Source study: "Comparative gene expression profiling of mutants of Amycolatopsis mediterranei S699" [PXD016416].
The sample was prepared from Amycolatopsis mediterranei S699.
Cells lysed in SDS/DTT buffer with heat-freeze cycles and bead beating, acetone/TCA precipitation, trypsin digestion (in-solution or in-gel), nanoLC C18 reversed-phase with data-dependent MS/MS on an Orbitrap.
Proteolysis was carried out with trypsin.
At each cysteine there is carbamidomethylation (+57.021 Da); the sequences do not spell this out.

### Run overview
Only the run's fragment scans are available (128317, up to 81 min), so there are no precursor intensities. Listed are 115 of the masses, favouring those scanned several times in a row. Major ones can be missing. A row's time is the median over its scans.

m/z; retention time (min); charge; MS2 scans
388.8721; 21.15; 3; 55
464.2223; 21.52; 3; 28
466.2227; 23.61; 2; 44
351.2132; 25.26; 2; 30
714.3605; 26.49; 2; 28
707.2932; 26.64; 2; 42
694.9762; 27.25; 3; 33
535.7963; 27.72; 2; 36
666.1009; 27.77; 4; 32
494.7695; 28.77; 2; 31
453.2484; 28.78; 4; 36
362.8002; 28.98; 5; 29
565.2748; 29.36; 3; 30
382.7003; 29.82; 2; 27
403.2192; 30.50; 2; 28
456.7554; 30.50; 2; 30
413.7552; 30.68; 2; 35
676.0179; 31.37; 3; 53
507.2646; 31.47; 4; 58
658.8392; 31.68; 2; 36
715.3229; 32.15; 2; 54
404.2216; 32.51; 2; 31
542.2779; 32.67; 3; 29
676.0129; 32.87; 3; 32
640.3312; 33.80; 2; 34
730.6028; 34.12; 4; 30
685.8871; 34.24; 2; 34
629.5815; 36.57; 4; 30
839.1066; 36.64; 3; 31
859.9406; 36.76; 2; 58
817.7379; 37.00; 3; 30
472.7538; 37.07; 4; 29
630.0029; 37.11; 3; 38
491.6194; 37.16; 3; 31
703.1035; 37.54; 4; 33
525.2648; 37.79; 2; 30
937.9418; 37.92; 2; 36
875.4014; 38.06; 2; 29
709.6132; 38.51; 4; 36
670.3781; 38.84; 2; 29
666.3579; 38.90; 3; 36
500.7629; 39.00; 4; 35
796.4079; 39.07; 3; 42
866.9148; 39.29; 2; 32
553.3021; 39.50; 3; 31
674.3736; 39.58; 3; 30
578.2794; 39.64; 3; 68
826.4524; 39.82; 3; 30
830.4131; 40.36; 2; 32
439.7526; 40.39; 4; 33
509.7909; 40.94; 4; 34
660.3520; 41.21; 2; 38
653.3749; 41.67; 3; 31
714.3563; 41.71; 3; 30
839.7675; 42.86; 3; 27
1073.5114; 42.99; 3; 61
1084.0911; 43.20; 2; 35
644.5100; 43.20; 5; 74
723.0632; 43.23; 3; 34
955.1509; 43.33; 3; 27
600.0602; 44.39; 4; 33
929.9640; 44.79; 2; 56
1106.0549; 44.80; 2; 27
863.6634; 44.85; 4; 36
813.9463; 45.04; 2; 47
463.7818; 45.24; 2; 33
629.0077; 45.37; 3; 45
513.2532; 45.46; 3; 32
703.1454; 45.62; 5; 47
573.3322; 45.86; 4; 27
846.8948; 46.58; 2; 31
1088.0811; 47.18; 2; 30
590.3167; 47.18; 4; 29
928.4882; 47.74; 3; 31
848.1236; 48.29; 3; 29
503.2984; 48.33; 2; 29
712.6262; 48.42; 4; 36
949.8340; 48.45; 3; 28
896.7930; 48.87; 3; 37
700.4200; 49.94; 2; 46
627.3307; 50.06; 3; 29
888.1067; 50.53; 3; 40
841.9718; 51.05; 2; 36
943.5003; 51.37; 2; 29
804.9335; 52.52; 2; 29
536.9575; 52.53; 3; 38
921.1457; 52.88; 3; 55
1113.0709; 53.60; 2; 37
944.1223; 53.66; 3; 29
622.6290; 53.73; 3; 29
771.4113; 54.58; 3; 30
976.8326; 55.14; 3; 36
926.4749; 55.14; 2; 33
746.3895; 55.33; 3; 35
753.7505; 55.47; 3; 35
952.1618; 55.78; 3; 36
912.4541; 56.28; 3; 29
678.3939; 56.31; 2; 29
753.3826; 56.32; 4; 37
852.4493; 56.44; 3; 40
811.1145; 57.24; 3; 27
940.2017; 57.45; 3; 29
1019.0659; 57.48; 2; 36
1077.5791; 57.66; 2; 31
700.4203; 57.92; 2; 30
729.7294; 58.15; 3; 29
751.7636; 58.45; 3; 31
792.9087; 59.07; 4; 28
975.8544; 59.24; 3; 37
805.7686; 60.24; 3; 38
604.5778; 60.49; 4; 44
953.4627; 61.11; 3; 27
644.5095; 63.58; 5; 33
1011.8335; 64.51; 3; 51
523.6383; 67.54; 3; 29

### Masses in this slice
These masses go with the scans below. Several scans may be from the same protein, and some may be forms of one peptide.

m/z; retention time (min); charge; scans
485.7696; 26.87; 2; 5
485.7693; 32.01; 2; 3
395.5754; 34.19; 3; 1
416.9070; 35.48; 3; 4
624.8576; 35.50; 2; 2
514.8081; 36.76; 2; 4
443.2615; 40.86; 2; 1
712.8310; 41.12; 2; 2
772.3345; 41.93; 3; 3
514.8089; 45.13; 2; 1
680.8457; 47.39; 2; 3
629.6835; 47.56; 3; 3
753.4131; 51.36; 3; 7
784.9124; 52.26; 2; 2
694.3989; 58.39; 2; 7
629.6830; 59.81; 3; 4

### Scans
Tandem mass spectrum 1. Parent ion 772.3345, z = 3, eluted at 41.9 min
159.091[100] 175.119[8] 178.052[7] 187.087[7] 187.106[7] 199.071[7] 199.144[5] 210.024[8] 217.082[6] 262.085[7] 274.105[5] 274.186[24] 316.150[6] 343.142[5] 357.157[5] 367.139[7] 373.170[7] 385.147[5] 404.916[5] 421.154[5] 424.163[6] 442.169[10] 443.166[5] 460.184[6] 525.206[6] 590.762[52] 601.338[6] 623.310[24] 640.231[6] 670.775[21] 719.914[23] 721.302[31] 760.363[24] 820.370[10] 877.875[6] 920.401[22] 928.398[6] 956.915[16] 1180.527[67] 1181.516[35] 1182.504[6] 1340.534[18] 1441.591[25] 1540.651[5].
What each peak is: 159.091 [imm. W] | 1180.527 [y9] | 590.762 [y9++] | 721.302 [y11++] | 1441.591 [y11] | 274.186 [y2] | 760.363 [y6] | 623.310 [y5] | 920.401 [y7] | 670.775 [y10++] | 1340.534 [y10] | 956.915 [y16++] | 442.169 [b4-H2O] | 820.370 [y13++] | 175.119 [y1] | 262.085 [internal TC] | 199.071 [b2-H2O] | 373.170 [internal GTDV] | 877.875 [y14++] | 217.082 [b2] | 928.398 [y15++] | 460.184 [b4] | 316.150 [internal TDV] | 1540.651 [y12] | 199.144 [internal VV] | 385.147 [b3-H2O] | 274.105 [internal GTD] | 421.154 [internal CPY]
Candidate sequences: {"ESWGTDVVTCPYCHGYEVR": "almost certain, 99%"}
From: Thioredoxin reductase (RAM_21455, A0A9R0NY33)

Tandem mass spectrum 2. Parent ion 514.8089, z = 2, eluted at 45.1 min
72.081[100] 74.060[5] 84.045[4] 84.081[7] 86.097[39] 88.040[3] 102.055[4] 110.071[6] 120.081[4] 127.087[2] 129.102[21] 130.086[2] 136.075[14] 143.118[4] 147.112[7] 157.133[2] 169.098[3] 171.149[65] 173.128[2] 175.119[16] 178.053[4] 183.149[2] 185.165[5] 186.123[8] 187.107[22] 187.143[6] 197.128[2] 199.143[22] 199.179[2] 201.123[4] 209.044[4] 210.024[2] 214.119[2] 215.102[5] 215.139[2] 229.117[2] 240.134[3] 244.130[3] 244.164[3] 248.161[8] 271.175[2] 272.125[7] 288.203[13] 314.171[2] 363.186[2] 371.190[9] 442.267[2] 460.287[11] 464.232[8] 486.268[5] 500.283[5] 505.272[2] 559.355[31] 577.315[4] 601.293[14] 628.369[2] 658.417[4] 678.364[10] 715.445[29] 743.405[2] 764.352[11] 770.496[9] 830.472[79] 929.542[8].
What each peak is: 72.081 [imm. V] | 830.472 [y8] | 171.149 [a2] | 86.097 [imm. L/I] | 559.355 [y5] | 715.445 [y7] | 187.107 [internal VD-CO] | 199.143 [b2] | 175.119 [y1] | 288.203 [y2] | 460.287 [y4] | 371.190 [b4] | 929.542 [y9] | 272.125 [internal VDG] | 74.060 [imm. T] | 215.102 [internal VD] | 658.417 [y6] | 201.123 [internal VT] | 88.040 [imm. D] | 271.175 [y2-NH3] | 314.171 [b3] | 173.128 [internal VT-CO]
Candidate sequences: {"VVDGVVTALR": "almost certain, 99%"}
From: Thioredoxin reductase (RAM_21455, A0A9R0NY33)

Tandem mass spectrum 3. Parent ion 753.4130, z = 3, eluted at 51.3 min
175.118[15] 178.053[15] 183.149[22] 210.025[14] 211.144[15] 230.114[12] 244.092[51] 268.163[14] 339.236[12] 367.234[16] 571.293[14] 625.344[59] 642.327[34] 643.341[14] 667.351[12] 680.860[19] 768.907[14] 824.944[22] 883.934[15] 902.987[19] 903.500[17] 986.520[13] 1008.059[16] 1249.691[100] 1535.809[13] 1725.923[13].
What each peak is: 1249.691 [y11] | 625.344 [y11++] | 244.092 [b2] | 183.149 [internal PL-CO] | 824.944 [y15++] | 902.987 [y17++] | 680.860 [y12-NH3++] | 367.234 [internal PLGV] | 1008.059 [y19++] | 211.144 [internal PL] | 175.118 [y1] | 268.163 [internal PLG] | 1535.809 [y14] | 230.114 [internal TQ]
Candidate sequences: {"DQPLGVLGTQPESVEHALLVR": "highly likely, 90%"}
From: Thioredoxin reductase (RAM_21455, A0A9R0NY33)

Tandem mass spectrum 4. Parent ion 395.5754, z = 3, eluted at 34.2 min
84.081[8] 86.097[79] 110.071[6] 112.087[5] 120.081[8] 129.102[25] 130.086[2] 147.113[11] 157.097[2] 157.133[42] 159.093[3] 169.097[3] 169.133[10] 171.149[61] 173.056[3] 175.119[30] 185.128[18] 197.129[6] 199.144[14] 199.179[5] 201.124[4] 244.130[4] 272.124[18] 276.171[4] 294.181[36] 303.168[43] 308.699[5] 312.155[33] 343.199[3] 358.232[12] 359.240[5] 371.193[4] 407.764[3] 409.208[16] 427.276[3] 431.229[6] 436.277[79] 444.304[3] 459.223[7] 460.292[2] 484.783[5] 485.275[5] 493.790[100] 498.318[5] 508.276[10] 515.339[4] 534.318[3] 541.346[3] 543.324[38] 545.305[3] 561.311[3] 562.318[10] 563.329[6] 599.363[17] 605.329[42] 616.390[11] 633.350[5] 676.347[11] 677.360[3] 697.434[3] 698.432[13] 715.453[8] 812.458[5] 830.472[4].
Against scan 2, this peptide measures about 156.10 Da heavier. Recurring here: scan 2's b2, b4 and y1. Moved by the same mass: that scan's y2 to 444.304 (y3 here), y4 to 616.390 (y5 here), y5 to 715.453 (y6 here).
What each peak is: 493.790 [y9++] | 436.277 [y8++] | 86.097 [imm. L/I] | 171.149 [a2] | 157.133 [internal AL-CO] | 543.324 [y10++] | 175.119 [y1] | 129.102 [internal GV-CO] | 185.128 [internal AL] | 272.124 [internal VDG] | 599.363 [y5-NH3] | 199.144 [b2] | 698.432 [y6-NH3] | 358.232 [y6++] | 616.390 [y5] | 715.453 [y6] | 485.275 [y9-NH3++] | 112.087 [imm. R-NH3] | 498.318 [y4-NH3] | 484.783 [y9-H2O++] | 308.699 [y5++] | 371.193 [b4] | 201.124 [internal VT] | 515.339 [y4] | 407.764 [y7++] | 534.318 [y10-H2O++] | 343.199 [a4] | 173.056 [internal DG] | 444.304 [y3] | 427.276 [y3-NH3] | 157.097 [internal GV]
Candidate sequences: {"VVDGVVTALRR": "almost certain, 99%"}
From: Thioredoxin reductase (RAM_21455, A0A9R0NY33)

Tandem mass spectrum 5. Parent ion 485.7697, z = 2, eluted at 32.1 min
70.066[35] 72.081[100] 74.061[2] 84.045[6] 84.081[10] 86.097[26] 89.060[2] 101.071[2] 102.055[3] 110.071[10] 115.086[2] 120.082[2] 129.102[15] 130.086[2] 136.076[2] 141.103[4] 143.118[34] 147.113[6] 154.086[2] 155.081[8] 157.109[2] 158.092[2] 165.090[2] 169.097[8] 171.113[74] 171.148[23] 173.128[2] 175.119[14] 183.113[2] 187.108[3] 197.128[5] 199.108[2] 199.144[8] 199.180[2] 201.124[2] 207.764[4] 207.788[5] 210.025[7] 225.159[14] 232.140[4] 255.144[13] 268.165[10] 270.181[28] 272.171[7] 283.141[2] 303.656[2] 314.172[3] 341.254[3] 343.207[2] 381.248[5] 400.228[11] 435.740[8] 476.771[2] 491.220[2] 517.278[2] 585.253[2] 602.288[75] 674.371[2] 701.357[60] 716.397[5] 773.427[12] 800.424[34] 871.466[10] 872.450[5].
What each peak is: 72.081 [imm. V] | 602.288 [y6] | 171.113 [b2] | 701.357 [y7] | 70.066 [imm. P] | 143.118 [a2] | 800.424 [y8] | 270.181 [b3] | 171.148 [internal VV-CO] | 175.119 [y1] | 255.144 [y2-NH3] | 400.228 [y4] | 871.466 [y9] | 169.097 [internal AP] | 199.144 [internal VV] | 272.171 [y2] | 141.103 [internal AP-CO] | 314.172 [internal VVD] | 343.207 [y3] | 158.092 [y1-NH3] | 157.109 [y1-H2O]
Candidate sequences: {"VAVVDSGAPR": "almost certain, 99%"}
From: Thioredoxin reductase (RAM_21455, A0A9R0NY33)

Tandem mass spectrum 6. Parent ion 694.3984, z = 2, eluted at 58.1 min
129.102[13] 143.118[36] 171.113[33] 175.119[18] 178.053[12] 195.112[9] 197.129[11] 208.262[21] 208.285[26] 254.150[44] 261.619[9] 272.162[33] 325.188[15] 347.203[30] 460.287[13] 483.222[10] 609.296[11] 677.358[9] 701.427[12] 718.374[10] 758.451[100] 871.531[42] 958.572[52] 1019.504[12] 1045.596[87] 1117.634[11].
What each peak is: no assignments
Candidate sequences: unidentified

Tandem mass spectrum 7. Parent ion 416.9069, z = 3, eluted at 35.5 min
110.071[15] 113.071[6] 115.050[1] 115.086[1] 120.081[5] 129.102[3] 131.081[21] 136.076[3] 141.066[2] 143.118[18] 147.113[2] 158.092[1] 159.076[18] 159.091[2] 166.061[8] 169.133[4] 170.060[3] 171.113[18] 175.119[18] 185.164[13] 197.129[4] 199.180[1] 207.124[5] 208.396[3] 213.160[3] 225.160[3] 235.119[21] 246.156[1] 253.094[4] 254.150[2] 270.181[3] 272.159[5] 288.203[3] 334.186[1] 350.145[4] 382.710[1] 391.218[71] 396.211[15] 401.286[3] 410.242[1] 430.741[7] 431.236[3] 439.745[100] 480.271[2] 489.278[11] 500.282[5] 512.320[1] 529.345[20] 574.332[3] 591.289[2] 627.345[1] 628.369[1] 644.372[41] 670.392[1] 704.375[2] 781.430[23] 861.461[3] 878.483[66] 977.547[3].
What each peak is: 439.745 [y7++] | 391.218 [y6++] | 878.483 [y7] | 644.372 [y5] | 781.430 [y6] | 235.119 [internal PH] | 131.081 [a2] | 529.345 [y4] | 171.113 [internal GI] | 159.076 [b2] | 175.119 [y1] | 143.118 [internal GI-CO] | 110.071 [imm. H] | 185.164 [internal IV-CO] | 489.278 [y8++] | 430.741 [y7-H2O++] | 272.159 [b3] | 207.124 [internal PH-CO] | 350.145 [internal PHD] | 253.094 [internal HD] | 197.129 [internal VP] | 169.133 [internal VP-CO] | 574.332 [y10++] | 401.286 [y3] | 270.181 [internal GIV] | 213.160 [internal IV] | 288.203 [y2] | 431.236 [y7-NH3++] | 977.547 [y8] | 861.461 [y7-NH3] | 141.066 [b2-H2O] | 591.289 [internal PHDQL] | 254.150 [b3-H2O] | 480.271 [y8-H2O++] | 704.375 [internal PHDQLL] | 627.345 [y5-NH3] | 158.092 [y1-NH3] | 334.186 [internal VPH] | 512.320 [y4-NH3] | 382.710 [y6-NH3++]
Candidate sequences: {"TGIVPHDQLLR": "almost certain, 99%"}
From: Thioredoxin reductase (RAM_21455, A0A9R0NY33)

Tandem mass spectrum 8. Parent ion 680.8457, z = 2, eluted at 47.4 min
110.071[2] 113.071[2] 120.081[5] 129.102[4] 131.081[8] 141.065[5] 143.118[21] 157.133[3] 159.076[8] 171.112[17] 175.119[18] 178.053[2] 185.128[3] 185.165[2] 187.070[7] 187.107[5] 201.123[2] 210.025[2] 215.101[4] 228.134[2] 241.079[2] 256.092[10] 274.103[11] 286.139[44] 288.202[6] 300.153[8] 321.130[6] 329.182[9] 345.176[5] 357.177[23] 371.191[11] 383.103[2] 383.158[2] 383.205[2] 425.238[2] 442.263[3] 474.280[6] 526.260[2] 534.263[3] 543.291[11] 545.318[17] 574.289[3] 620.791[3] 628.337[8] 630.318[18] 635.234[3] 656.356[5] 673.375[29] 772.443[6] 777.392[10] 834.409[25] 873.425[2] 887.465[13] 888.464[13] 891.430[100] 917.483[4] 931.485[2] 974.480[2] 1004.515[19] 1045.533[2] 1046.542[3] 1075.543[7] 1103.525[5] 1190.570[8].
What each peak is: 891.430 [y9] | 286.139 [b3] | 834.409 [y8] | 357.177 [b4] | 143.118 [a2] | 1004.515 [y10] | 175.119 [y1] | 630.318 [y6] | 171.112 [b2] | 543.291 [y5] | 777.392 [y7] | 329.182 [a4] | 300.153 [internal DAL] | 1190.570 [y12] | 159.076 [internal DA-CO] | 1075.543 [y11] | 187.070 [internal DA] | 120.081 [imm. F] | 187.107 [internal VD-CO] | 215.101 [internal VD] | 185.128 [internal AL] | 157.133 [internal AL-CO] | 228.134 [internal LGG] | 526.260 [y5-NH3] | 873.425 [y9-H2O]
Candidate sequences: {"AVDALGGFSPAAER": "almost certain, 99%"}
From: Thioredoxin reductase (RAM_21455, A0A9R0NY33)

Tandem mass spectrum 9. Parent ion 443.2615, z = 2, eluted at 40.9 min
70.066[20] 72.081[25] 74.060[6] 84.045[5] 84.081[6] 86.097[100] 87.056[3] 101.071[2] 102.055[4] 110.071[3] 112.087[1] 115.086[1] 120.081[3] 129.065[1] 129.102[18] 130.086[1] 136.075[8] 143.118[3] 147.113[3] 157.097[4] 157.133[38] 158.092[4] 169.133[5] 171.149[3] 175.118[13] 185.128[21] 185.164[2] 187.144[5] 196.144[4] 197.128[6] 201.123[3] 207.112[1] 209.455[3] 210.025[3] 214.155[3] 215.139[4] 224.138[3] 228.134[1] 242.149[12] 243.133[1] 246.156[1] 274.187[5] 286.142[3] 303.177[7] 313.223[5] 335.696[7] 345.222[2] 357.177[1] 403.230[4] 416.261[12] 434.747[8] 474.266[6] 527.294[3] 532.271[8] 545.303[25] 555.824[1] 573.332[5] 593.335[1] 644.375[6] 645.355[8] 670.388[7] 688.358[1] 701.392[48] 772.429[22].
What each peak is: 86.097 [imm. L/I] | 701.392 [y7] | 157.133 [a2] | 72.081 [imm. V] | 545.303 [y5] | 772.429 [y8] | 185.128 [b2] | 129.102 [internal GV-CO] | 175.118 [y1] | 416.261 [y4] | 242.149 [b3] | 434.747 [prec-NH3++] | 303.177 [y3] | 644.375 [y6] | 84.045 [imm. E-H2O] | 157.097 [internal GV] | 102.055 [imm. E] | 215.139 [internal EL-CO] | 158.092 [y1-NH3] | 527.294 [y5-H2O] | 224.138 [b3-H2O] | 214.155 [a3] | 101.071 [internal AG-CO] | 129.065 [internal AG] | 246.156 [y2] | 112.087 [imm. R-NH3] | 228.134 [internal AGV] | 243.133 [internal EL] | 357.177 [internal AGVE]
Candidate sequences: {"LAGVELGAR": "almost certain, 99%"}
From: Thioredoxin reductase (RAM_21455, A0A9R0NY33)

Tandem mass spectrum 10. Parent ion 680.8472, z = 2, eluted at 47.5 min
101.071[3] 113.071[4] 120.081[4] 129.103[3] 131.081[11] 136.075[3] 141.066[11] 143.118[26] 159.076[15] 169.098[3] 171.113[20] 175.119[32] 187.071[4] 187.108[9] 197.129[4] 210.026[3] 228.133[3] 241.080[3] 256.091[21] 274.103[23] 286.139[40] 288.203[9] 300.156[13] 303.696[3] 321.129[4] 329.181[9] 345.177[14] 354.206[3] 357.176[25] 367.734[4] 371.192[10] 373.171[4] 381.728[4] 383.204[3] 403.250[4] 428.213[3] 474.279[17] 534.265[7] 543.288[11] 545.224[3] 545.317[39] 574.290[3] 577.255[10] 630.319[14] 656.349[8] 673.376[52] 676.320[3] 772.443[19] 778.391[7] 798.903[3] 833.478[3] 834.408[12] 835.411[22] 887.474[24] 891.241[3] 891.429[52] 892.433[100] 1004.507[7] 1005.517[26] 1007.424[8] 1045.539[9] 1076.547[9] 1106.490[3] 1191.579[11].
The same precursor as scan 8 and at about the same time. The peaks in common include that scan's b3, b4, y1, y5, y6, y8, y9 and y10.
What each peak is: 891.429 [y9] | 286.139 [b3] | 175.119 [y1] | 143.118 [a2] | 357.176 [b4] | 171.113 [b2] | 630.319 [y6] | 300.156 [internal DAL] | 834.408 [y8] | 543.288 [y5] | 329.181 [a4] | 1004.507 [y10] | 120.081 [imm. F] | 228.133 [internal LGG]
Candidate sequences: {"AVDALGGFSPAAER": "almost certain, 99%"}
From: Thioredoxin reductase (RAM_21455, A0A9R0NY33)

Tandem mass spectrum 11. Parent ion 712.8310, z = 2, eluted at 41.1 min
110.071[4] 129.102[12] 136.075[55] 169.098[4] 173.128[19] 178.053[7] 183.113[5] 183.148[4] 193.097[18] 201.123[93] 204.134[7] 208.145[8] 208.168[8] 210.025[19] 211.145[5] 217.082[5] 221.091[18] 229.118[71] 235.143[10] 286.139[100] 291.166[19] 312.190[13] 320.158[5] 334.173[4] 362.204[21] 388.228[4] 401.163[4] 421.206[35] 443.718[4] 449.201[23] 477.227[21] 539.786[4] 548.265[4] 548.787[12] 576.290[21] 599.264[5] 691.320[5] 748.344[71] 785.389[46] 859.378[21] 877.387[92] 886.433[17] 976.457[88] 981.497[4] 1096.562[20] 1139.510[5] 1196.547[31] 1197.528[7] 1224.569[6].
What each peak is: 286.139 [b3] | 201.123 [a2] | 877.387 [y9] | 976.457 [y10] | 229.118 [b2] | 748.344 [y8] | 136.075 [imm. Y] | 421.206 [a4] | 1196.547 [y12] | 449.201 [b4] | 859.378 [y9-H2O] | 477.227 [y5] | 362.204 [y4] | 576.290 [y6] | 291.166 [y3] | 193.097 [internal GY-CO] | 221.091 [internal GY] | 129.102 [y1-H2O] | 204.134 [y2] | 320.158 [internal GYV] | 691.320 [y7] | 1139.510 [y11] | 548.265 [b5] | 334.173 [internal LGY] | 401.163 [internal VEGD]
Candidate sequences: {"DLGYVEGDVDASGK": "almost certain, 99%"}
From: Thioredoxin reductase (RAM_21455, A0A9R0NY33)

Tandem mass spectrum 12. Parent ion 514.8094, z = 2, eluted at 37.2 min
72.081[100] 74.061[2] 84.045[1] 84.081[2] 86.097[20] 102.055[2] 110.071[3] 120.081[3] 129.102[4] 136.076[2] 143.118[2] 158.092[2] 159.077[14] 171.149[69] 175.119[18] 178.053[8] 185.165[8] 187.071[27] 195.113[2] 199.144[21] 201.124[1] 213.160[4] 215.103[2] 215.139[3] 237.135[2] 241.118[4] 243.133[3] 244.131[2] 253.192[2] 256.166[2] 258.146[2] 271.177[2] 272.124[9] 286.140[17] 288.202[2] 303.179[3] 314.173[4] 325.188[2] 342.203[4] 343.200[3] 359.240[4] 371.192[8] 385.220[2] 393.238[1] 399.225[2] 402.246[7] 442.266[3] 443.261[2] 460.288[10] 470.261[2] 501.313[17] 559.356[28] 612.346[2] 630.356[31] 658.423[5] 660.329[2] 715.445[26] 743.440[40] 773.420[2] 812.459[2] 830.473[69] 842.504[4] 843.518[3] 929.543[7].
Same precursor as scan 2, but 8 min earlier. Recurring here: that scan's y1, y2, y4, y5, y6, y7, y8 and y9.
What each peak is: 72.081 [imm. V] | 171.149 [a2] | 830.473 [y8] | 559.356 [y5] | 715.445 [y7] | 199.144 [b2] | 86.097 [imm. L/I] | 175.119 [y1] | 460.288 [y4] | 272.124 [internal VDG] | 371.192 [b4] | 929.543 [y9] | 658.423 [y6] | 314.173 [b3] | 359.240 [y3] | 442.266 [a5] | 343.200 [a4] | 74.061 [imm. T] | 215.103 [internal VD] | 812.459 [y8-H2O] | 470.261 [b5] | 158.092 [y1-NH3] | 443.261 [y4-NH3] | 256.166 [internal GVV] | 271.177 [y2-NH3] | 288.202 [y2] | 201.124 [internal VT]
Candidate sequences: {"VVDGVVTALR": "almost certain, 99%"}
From: Thioredoxin reductase (RAM_21455, A0A9R0NY33)
Probably mixed in: DAVLEVVQR/2 at m/z 514.79, with 187.071 [b2] | 286.140 [b3] | 303.179 [y2] | 399.225 [b4] | 402.246 [y3] | 501.313 [y4] | 630.356 [y5] | 743.440 [y6] | 842.504 [y7]

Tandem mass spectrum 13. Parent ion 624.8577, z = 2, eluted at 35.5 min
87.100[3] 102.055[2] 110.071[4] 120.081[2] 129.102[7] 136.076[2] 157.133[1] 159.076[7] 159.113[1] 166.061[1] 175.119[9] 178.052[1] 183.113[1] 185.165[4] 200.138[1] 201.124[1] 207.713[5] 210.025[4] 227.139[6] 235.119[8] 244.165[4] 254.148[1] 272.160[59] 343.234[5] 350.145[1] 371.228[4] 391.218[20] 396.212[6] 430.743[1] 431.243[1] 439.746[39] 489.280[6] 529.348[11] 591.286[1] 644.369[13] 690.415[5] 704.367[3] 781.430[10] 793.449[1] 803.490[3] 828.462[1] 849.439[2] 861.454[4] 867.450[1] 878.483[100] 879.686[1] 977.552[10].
Same neutral mass as scan 7, at another charge and at about the same time. Shared peaks include scan 7's y4, y5, y6, y6++, y7, y7++, y8 and y8++.
What each peak is: 878.483 [y7] | 272.160 [b3] | 439.746 [y7++] | 391.218 [y6++] | 644.369 [y5] | 529.348 [y4] | 977.552 [y8] | 781.430 [y6] | 175.119 [y1] | 235.119 [internal PH] | 159.076 [b2] | 489.280 [y8++] | 343.234 [a4] | 110.071 [imm. H] | 244.165 [a3] | 371.228 [b4] | 861.454 [y7-NH3] | 591.286 [internal PHDQL] | 350.145 [internal PHD] | 254.148 [b3-H2O] | 431.243 [y7-H2O++ iso1] | 430.743 [y7-H2O++]
Candidate sequences: {"TGIVPHDQLLR": "almost certain, 99%"}
From: Thioredoxin reductase (RAM_21455, A0A9R0NY33)

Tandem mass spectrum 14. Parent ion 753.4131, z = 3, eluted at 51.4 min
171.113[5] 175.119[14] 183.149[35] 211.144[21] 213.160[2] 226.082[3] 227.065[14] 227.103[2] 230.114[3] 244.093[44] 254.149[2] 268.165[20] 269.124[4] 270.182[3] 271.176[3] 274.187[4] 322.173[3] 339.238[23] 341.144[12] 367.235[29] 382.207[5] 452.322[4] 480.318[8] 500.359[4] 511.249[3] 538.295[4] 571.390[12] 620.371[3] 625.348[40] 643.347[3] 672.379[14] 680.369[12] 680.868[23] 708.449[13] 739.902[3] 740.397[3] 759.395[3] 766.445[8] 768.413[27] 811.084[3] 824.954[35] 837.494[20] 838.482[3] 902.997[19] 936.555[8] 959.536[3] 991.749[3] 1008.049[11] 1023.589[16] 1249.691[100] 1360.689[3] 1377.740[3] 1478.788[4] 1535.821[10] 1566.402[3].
The same precursor as scan 3 and at about the same time. The peaks in common include scan 3's b2, y1, y11, y11++, y14, y15++, y17++ and y19++.
What each peak is: 1249.691 [y11] | 244.093 [b2] | 625.348 [y11++] | 824.954 [y15++] | 183.149 [internal PL-CO] | 367.235 [internal PLGV] | 768.413 [y14++] | 680.868 [y12-NH3++] | 211.144 [internal PL] | 837.494 [y7] | 268.165 [internal PLG] | 902.997 [y17++] | 1023.589 [y9] | 672.379 [y19+++] | 175.119 [y1] | 227.065 [b2-NH3] | 708.449 [y6] | 341.144 [b3] | 680.369 [y12-H2O++] | 571.390 [y5] | 1008.049 [y19++] | 1535.821 [y14] | 936.555 [y8] | 480.318 [internal PLGVL] | 171.113 [internal LG] | 500.359 [y4] | 1478.788 [y13] | 274.187 [y2] | 740.397 [y13++ iso1] | 959.536 [y18++] | 226.082 [b2-H2O] | 1377.740 [y12] | 739.902 [y13++] | 270.182 [internal LGV] | 230.114 [internal TQ] | 511.249 [b5] | 759.395 [y14-H2O++] | 227.103 [internal PE] | 213.160 [internal VL]
Candidate sequences: {"DQPLGVLGTQPESVEHALLVR": "almost certain, 99%"}
From: Thioredoxin reductase (RAM_21455, A0A9R0NY33)

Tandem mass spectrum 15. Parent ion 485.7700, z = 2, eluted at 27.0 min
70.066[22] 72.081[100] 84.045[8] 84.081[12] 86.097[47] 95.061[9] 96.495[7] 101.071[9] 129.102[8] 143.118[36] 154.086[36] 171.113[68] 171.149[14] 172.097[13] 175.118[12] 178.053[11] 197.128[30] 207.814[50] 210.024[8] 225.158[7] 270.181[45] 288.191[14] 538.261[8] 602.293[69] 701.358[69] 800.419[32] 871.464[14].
Same precursor as scan 5, but 5 min earlier. Recurring here: scan 5's b2, b3, y1, y6, y7, y8 and y9.
What each peak is: 72.081 [imm. V] | 602.293 [y6] | 701.358 [y7] | 171.113 [b2] | 270.181 [b3] | 143.118 [a2] | 800.419 [y8] | 70.066 [imm. P] | 871.464 [y9] | 175.118 [y1]
Candidate sequences: {"VAVVDSGAPR": "almost certain, 99%"}
From: Thioredoxin reductase (RAM_21455, A0A9R0NY33)

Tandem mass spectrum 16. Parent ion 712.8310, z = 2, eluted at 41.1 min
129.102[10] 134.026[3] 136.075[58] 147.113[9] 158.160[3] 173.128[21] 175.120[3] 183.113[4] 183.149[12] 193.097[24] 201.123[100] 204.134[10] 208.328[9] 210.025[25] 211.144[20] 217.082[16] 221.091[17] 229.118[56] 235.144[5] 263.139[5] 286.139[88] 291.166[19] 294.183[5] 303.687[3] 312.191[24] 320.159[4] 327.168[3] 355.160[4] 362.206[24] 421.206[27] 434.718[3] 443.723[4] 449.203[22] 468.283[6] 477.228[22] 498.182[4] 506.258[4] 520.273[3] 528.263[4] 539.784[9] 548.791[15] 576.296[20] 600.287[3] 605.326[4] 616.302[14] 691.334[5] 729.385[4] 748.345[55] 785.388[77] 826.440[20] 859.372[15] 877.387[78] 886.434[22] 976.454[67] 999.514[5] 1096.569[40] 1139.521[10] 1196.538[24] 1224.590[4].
The same precursor as scan 11 and at about the same time. The peaks in common include that scan's y4, y5, y6, y8, y9, y10, y11 and y12.
What each peak is: 201.123 [a2] | 286.139 [b3] | 877.387 [y9] | 976.454 [y10] | 136.075 [imm. Y] | 229.118 [b2] | 748.345 [y8] | 421.206 [a4] | 1196.538 [y12] | 193.097 [internal GY-CO] | 362.206 [y4] | 477.228 [y5] | 449.203 [b4] | 576.296 [y6] | 291.166 [y3] | 221.091 [internal GY] | 859.372 [y9-H2O] | 129.102 [y1-H2O] | 1139.521 [y11] | 204.134 [y2] | 147.113 [y1] | 235.144 [internal YV-CO] | 263.139 [internal YV] | 320.159 [internal GYV]
Candidate sequences: {"DLGYVEGDVDASGK": "almost certain, 99%"}
From: Thioredoxin reductase (RAM_21455, A0A9R0NY33)
Probably mixed in: TDIPLTPAGEGQAR/2 at m/z 713.37, with 175.120 [y1] | 217.082 [b2] | 785.388 [y8] | 886.434 [y9] | 999.514 [y10] | 1096.569 [y11]

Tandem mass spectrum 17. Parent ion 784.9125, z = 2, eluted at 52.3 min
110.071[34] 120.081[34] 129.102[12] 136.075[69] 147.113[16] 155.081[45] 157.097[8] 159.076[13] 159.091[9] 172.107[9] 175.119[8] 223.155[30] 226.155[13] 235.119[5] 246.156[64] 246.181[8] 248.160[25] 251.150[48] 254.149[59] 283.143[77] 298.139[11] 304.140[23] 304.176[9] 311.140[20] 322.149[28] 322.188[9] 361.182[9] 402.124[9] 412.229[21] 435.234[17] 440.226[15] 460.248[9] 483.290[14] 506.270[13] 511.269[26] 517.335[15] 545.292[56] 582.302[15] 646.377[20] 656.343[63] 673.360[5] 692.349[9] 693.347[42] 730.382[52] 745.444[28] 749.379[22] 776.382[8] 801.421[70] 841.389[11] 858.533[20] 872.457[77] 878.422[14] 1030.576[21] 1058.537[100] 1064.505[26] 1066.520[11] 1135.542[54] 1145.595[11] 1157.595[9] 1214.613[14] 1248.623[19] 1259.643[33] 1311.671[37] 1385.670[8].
What each peak is: 1058.537 [y10] | 872.457 [y9] | 801.421 [y8] | 246.156 [y2] | 656.343 [y13++] | 254.149 [internal GVP] | 730.382 [y7] | 1311.671 [y13] | 582.302 [internal PGVWAA] | 440.226 [internal PGVW] | 1214.613 [y12] | 159.076 [b2] | 1157.595 [y11] | 159.091 [imm. W] | 460.248 [y4] | 361.182 [y3] | 175.119 [y1] | 673.360 [y6]
Candidate sequences: {"TGVPGVWAAGNVVDAR": "almost certain, 99%"}
From: Thioredoxin reductase (RAM_21455, A0A9R0NY33)
Probably mixed in: YFNDGDIVEGTIVK/2 at m/z 785.39, with 147.113 [y1] | 246.181 [y2] | 311.140 [b2] | 517.335 [y5] | 646.377 [y6] | 745.444 [y7] | 1030.576 [y10] | 1145.595 [y11] | 1259.643 [y12]

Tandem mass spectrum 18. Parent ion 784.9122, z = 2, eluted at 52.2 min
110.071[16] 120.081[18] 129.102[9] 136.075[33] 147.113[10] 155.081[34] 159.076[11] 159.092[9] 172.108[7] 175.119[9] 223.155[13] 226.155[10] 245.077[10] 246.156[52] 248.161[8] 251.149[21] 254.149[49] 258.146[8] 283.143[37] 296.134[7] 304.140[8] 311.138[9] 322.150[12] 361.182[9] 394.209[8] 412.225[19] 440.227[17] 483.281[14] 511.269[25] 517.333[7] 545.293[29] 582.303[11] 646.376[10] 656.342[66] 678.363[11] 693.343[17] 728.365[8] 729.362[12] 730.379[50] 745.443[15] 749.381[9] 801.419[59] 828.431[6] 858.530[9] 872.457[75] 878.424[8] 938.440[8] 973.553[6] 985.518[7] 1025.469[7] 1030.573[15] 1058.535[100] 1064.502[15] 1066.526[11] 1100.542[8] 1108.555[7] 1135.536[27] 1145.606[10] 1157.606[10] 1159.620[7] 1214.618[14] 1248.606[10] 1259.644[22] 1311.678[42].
The same precursor as scan 17 and at about the same time. The peaks in common include that scan's y7, y8, y9, y10, y11, y12, y13 and y13++.
What each peak is: 1058.535 [y10] | 872.457 [y9] | 656.342 [y13++] | 801.419 [y8] | 246.156 [y2] | 730.379 [y7] | 254.149 [internal GVP] | 1311.678 [y13] | 155.081 [internal PG] | 511.269 [internal PGVWA] | 440.227 [internal PGVW] | 1214.618 [y12] | 582.303 [internal PGVWAA] | 159.076 [b2] | 1157.606 [y11] | 175.119 [y1] | 159.092 [imm. W] | 361.182 [y3] | 258.146 [b3] | 394.209 [b5-H2O]
Candidate sequences: {"TGVPGVWAAGNVVDAR": "almost certain, 99%"}
From: Thioredoxin reductase (RAM_21455, A0A9R0NY33)
Probably mixed in: YFNDGDIVEGTIVK/2 at m/z 785.39, with 147.113 [y1] | 311.138 [b2] | 517.333 [y5] | 646.376 [y6] | 745.443 [y7] | 858.530 [y8] | 973.553 [y9] | 1030.573 [y10] | 1145.606 [y11] | 1259.644 [y12]

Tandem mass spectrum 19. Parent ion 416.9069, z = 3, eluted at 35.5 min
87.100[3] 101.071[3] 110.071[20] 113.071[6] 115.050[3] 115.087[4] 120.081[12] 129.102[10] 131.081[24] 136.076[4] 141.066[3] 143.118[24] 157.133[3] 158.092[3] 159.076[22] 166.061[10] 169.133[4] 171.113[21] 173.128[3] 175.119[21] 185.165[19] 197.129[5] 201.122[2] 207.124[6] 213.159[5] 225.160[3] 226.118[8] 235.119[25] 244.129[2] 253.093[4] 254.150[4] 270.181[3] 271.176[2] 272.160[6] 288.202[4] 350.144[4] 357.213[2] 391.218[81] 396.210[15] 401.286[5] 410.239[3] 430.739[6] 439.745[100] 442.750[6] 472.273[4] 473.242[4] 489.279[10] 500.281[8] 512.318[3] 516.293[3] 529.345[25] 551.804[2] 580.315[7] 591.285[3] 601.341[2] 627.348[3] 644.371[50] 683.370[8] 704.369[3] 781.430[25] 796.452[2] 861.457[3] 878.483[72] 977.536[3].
Same precursor as scan 7 and at about the same time. Recurring here: that scan's y3, y4, y5, y6, y6++, y7, y7++ and y8++.
What each peak is: 439.745 [y7++] | 391.218 [y6++] | 878.483 [y7] | 644.371 [y5] | 235.119 [internal PH] | 781.430 [y6] | 529.345 [y4] | 143.118 [internal GI-CO] | 131.081 [a2] | 159.076 [b2] | 175.119 [y1] | 171.113 [internal GI] | 110.071 [imm. H] | 185.165 [internal IV-CO] | 489.279 [y8++] | 272.160 [b3] | 207.124 [internal PH-CO] | 430.739 [y7-H2O++] | 197.129 [internal VP] | 213.159 [internal IV] | 401.286 [y3] | 169.133 [internal VP-CO] | 350.144 [internal PHD] | 253.093 [internal HD] | 288.202 [y2] | 254.150 [b3-H2O] | 270.181 [internal GIV] | 591.285 [internal PHDQL] | 861.457 [y7-NH3] | 704.369 [internal PHDQLL] | 158.092 [y1-NH3] | 141.066 [b2-H2O] | 627.348 [y5-NH3] | 101.071 [imm. Q] | 512.318 [y4-NH3] | 271.176 [y2-NH3]
Candidate sequences: {"TGIVPHDQLLR": "almost certain, 99%"}
From: Thioredoxin reductase (RAM_21455, A0A9R0NY33)

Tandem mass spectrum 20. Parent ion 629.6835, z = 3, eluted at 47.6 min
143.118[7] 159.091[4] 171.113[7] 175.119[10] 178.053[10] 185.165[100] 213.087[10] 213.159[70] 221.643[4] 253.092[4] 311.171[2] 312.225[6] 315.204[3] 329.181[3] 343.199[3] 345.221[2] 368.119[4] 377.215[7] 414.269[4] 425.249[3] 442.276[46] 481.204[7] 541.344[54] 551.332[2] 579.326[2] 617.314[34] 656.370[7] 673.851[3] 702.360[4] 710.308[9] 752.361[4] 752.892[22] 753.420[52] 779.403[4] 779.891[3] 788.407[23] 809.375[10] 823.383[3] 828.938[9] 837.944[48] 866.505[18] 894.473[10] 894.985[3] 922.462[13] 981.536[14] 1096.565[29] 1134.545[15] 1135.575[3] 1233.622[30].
What each peak is: 185.165 [a2] | 213.159 [b2] | 753.420 [y7] | 837.944 [y16++] | 442.276 [y4] | 617.314 [y11++] | 1233.622 [y11] | 1096.565 [y10] | 788.407 [y15++] | 752.892 [y14++] | 866.505 [y8] | 981.536 [y9] | 175.119 [y1] | 213.087 [internal PD] | 894.473 [y17++] | 828.938 [y16-H2O++] | 143.118 [internal VA-CO] | 171.113 [internal VA] | 377.215 [y7++] | 481.204 [internal IHDD] | 656.370 [y6] | 312.225 [b3] | 702.360 [y13++] | 368.119 [internal HDD] | 253.092 [internal HD] | 779.403 [y15-H2O++] | 221.643 [y4++] | 779.891 [y15-NH3++] | 329.181 [internal VATG] | 425.249 [y4-NH3] | 343.199 [internal ATGI] | 673.851 [b13++] | 345.221 [y3]
Candidate sequences: {"VLVATGIHDDLPDVPGLR": "almost certain, 99%"}
From: Thioredoxin reductase (RAM_21455, A0A9R0NY33)

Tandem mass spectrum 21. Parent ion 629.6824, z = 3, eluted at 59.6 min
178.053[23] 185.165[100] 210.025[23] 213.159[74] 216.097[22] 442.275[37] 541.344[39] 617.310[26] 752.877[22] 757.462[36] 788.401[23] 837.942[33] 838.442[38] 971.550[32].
Same precursor as scan 20, but 12 min later. The peaks in common include scan 20's b2, y4, y11++, y14++, y15++ and y16++.
What each peak is: 185.165 [a2] | 213.159 [b2] | 541.344 [y5] | 838.442 [y16++ iso1] | 442.275 [y4] | 837.942 [y16++] | 617.310 [y11++] | 788.401 [y15++] | 752.877 [y14++]
Candidate sequences: {"VLVATGIHDDLPDVPGLR": "highly likely, 90%"}
From: Thioredoxin reductase (RAM_21455, A0A9R0NY33)

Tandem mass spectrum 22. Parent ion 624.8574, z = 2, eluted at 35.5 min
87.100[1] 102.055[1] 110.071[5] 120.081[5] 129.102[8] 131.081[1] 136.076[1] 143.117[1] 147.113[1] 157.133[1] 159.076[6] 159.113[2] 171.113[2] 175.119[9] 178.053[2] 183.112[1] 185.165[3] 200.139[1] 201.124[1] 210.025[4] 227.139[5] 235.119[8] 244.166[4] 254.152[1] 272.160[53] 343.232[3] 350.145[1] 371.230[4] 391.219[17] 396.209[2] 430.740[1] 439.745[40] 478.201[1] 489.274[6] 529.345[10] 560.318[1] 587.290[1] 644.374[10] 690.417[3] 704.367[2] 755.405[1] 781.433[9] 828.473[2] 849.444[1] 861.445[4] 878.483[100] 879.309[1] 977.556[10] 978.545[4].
Same precursor as scan 13 and at about the same time. The peaks in common include that scan's y1, y4, y5, y6, y6++, y7, y7++ and y8.
What each peak is: 878.483 [y7] | 272.160 [b3] | 439.745 [y7++] | 391.219 [y6++] | 529.345 [y4] | 644.374 [y5] | 977.556 [y8] | 175.119 [y1] | 781.433 [y6] | 235.119 [internal PH] | 159.076 [b2] | 110.071 [imm. H] | 371.230 [b4] | 244.166 [a3] | 343.232 [a4] | 171.113 [internal GI] | 254.152 [b3-H2O] | 143.117 [internal GI-CO] | 478.201 [internal PHDQ] | 131.081 [a2] | 350.145 [internal PHD] | 430.740 [y7-H2O++]
Candidate sequences: {"TGIVPHDQLLR": "almost certain, 99%"}
From: Thioredoxin reductase (RAM_21455, A0A9R0NY33)

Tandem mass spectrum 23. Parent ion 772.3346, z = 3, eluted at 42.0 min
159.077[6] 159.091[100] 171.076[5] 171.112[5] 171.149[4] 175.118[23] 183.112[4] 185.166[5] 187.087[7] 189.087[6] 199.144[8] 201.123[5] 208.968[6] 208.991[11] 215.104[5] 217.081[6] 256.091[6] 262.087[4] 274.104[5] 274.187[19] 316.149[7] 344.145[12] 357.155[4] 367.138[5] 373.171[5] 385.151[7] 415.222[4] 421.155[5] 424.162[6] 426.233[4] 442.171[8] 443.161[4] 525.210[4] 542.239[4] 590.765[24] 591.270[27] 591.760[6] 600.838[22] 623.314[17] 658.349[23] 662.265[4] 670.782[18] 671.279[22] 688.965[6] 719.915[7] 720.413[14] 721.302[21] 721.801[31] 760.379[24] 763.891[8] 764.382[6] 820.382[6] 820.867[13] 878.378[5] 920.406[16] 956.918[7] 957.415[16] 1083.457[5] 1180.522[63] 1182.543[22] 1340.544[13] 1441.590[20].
Same precursor as scan 1 and at about the same time. Shared peaks include scan 1's y9, y9++, y10, y10++, y11, y11++, y13++ and y16++.
What each peak is: 159.091 [imm. W] | 1180.522 [y9] | 721.801 [y11++ iso1] | 591.270 [y9++ iso1] | 590.765 [y9++] | 760.379 [y6] | 175.118 [y1] | 671.279 [y10++ iso1] | 721.302 [y11++] | 1441.590 [y11] | 274.187 [y2] | 670.782 [y10++] | 623.314 [y5] | 920.406 [y7] | 957.415 [b9-H2O] | 1340.544 [y10] | 442.171 [b4-H2O] | 199.144 [internal VV] | 385.151 [b3-H2O] | 316.149 [internal TDV] | 956.918 [y16++] | 820.382 [y13++] | 256.091 [internal GTD-H2O] | 159.077 [internal GT] | 189.087 [a2] | 217.081 [b2] | 215.104 [internal DV] | 1083.457 [y8] | 201.123 [internal VT] | 421.155 [internal CPY] | 274.104 [internal GTD] | 373.171 [internal GTDV] | 262.087 [internal TC] | 662.265 [y10-NH3++] | 171.149 [internal VV-CO] | 542.239 [y8++] | 183.112 [internal VT-H2O]
Candidate sequences: {"ESWGTDVVTCPYCHGYEVR": "almost certain, 99%"}
From: Thioredoxin reductase (RAM_21455, A0A9R0NY33)

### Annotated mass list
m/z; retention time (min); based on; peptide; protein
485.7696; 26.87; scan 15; VAVVDSGAPR; Thioredoxin reductase (A0A9R0NY33)
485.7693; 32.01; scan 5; VAVVDSGAPR; Thioredoxin reductase (A0A9R0NY33)
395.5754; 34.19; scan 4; VVDGVVTALRR; Thioredoxin reductase (A0A9R0NY33)
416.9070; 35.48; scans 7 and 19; TGIVPHDQLLR; Thioredoxin reductase (A0A9R0NY33)
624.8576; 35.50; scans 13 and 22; TGIVPHDQLLR; Thioredoxin reductase (A0A9R0NY33)
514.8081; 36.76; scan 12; VVDGVVTALR; Thioredoxin reductase (A0A9R0NY33)
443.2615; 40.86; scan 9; LAGVELGAR; Thioredoxin reductase (A0A9R0NY33)
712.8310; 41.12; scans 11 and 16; DLGYVEGDVDASGK; Thioredoxin reductase (A0A9R0NY33)
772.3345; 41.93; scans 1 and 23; ESWGTDVVTCPYCHGYEVR; Thioredoxin reductase (A0A9R0NY33)
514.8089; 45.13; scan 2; VVDGVVTALR; Thioredoxin reductase (A0A9R0NY33)
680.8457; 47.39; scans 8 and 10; AVDALGGFSPAAER; Thioredoxin reductase (A0A9R0NY33)
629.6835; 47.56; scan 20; VLVATGIHDDLPDVPGLR; Thioredoxin reductase (A0A9R0NY33)
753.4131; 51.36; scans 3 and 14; DQPLGVLGTQPESVEHALLVR; Thioredoxin reductase (A0A9R0NY33)
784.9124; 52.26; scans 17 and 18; TGVPGVWAAGNVVDAR; Thioredoxin reductase (A0A9R0NY33)
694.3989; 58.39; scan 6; unknown; -
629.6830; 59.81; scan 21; VLVATGIHDDLPDVPGLR; Thioredoxin reductase (A0A9R0NY33)

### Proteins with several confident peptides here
- Scans 1, 2, 3, 4, 5, 7, 8, 9, 10, 11, 12, 13, 14, 15, 16, 17, 18, 19, 20, 21, 22 and 23: 11 peptides of Thioredoxin reductase (RAM_21455, A0A9R0NY33). These scans cover residues 32-41, 104-161, 191-201, 206-214, 225-265 and 294-307 of its 313 residues.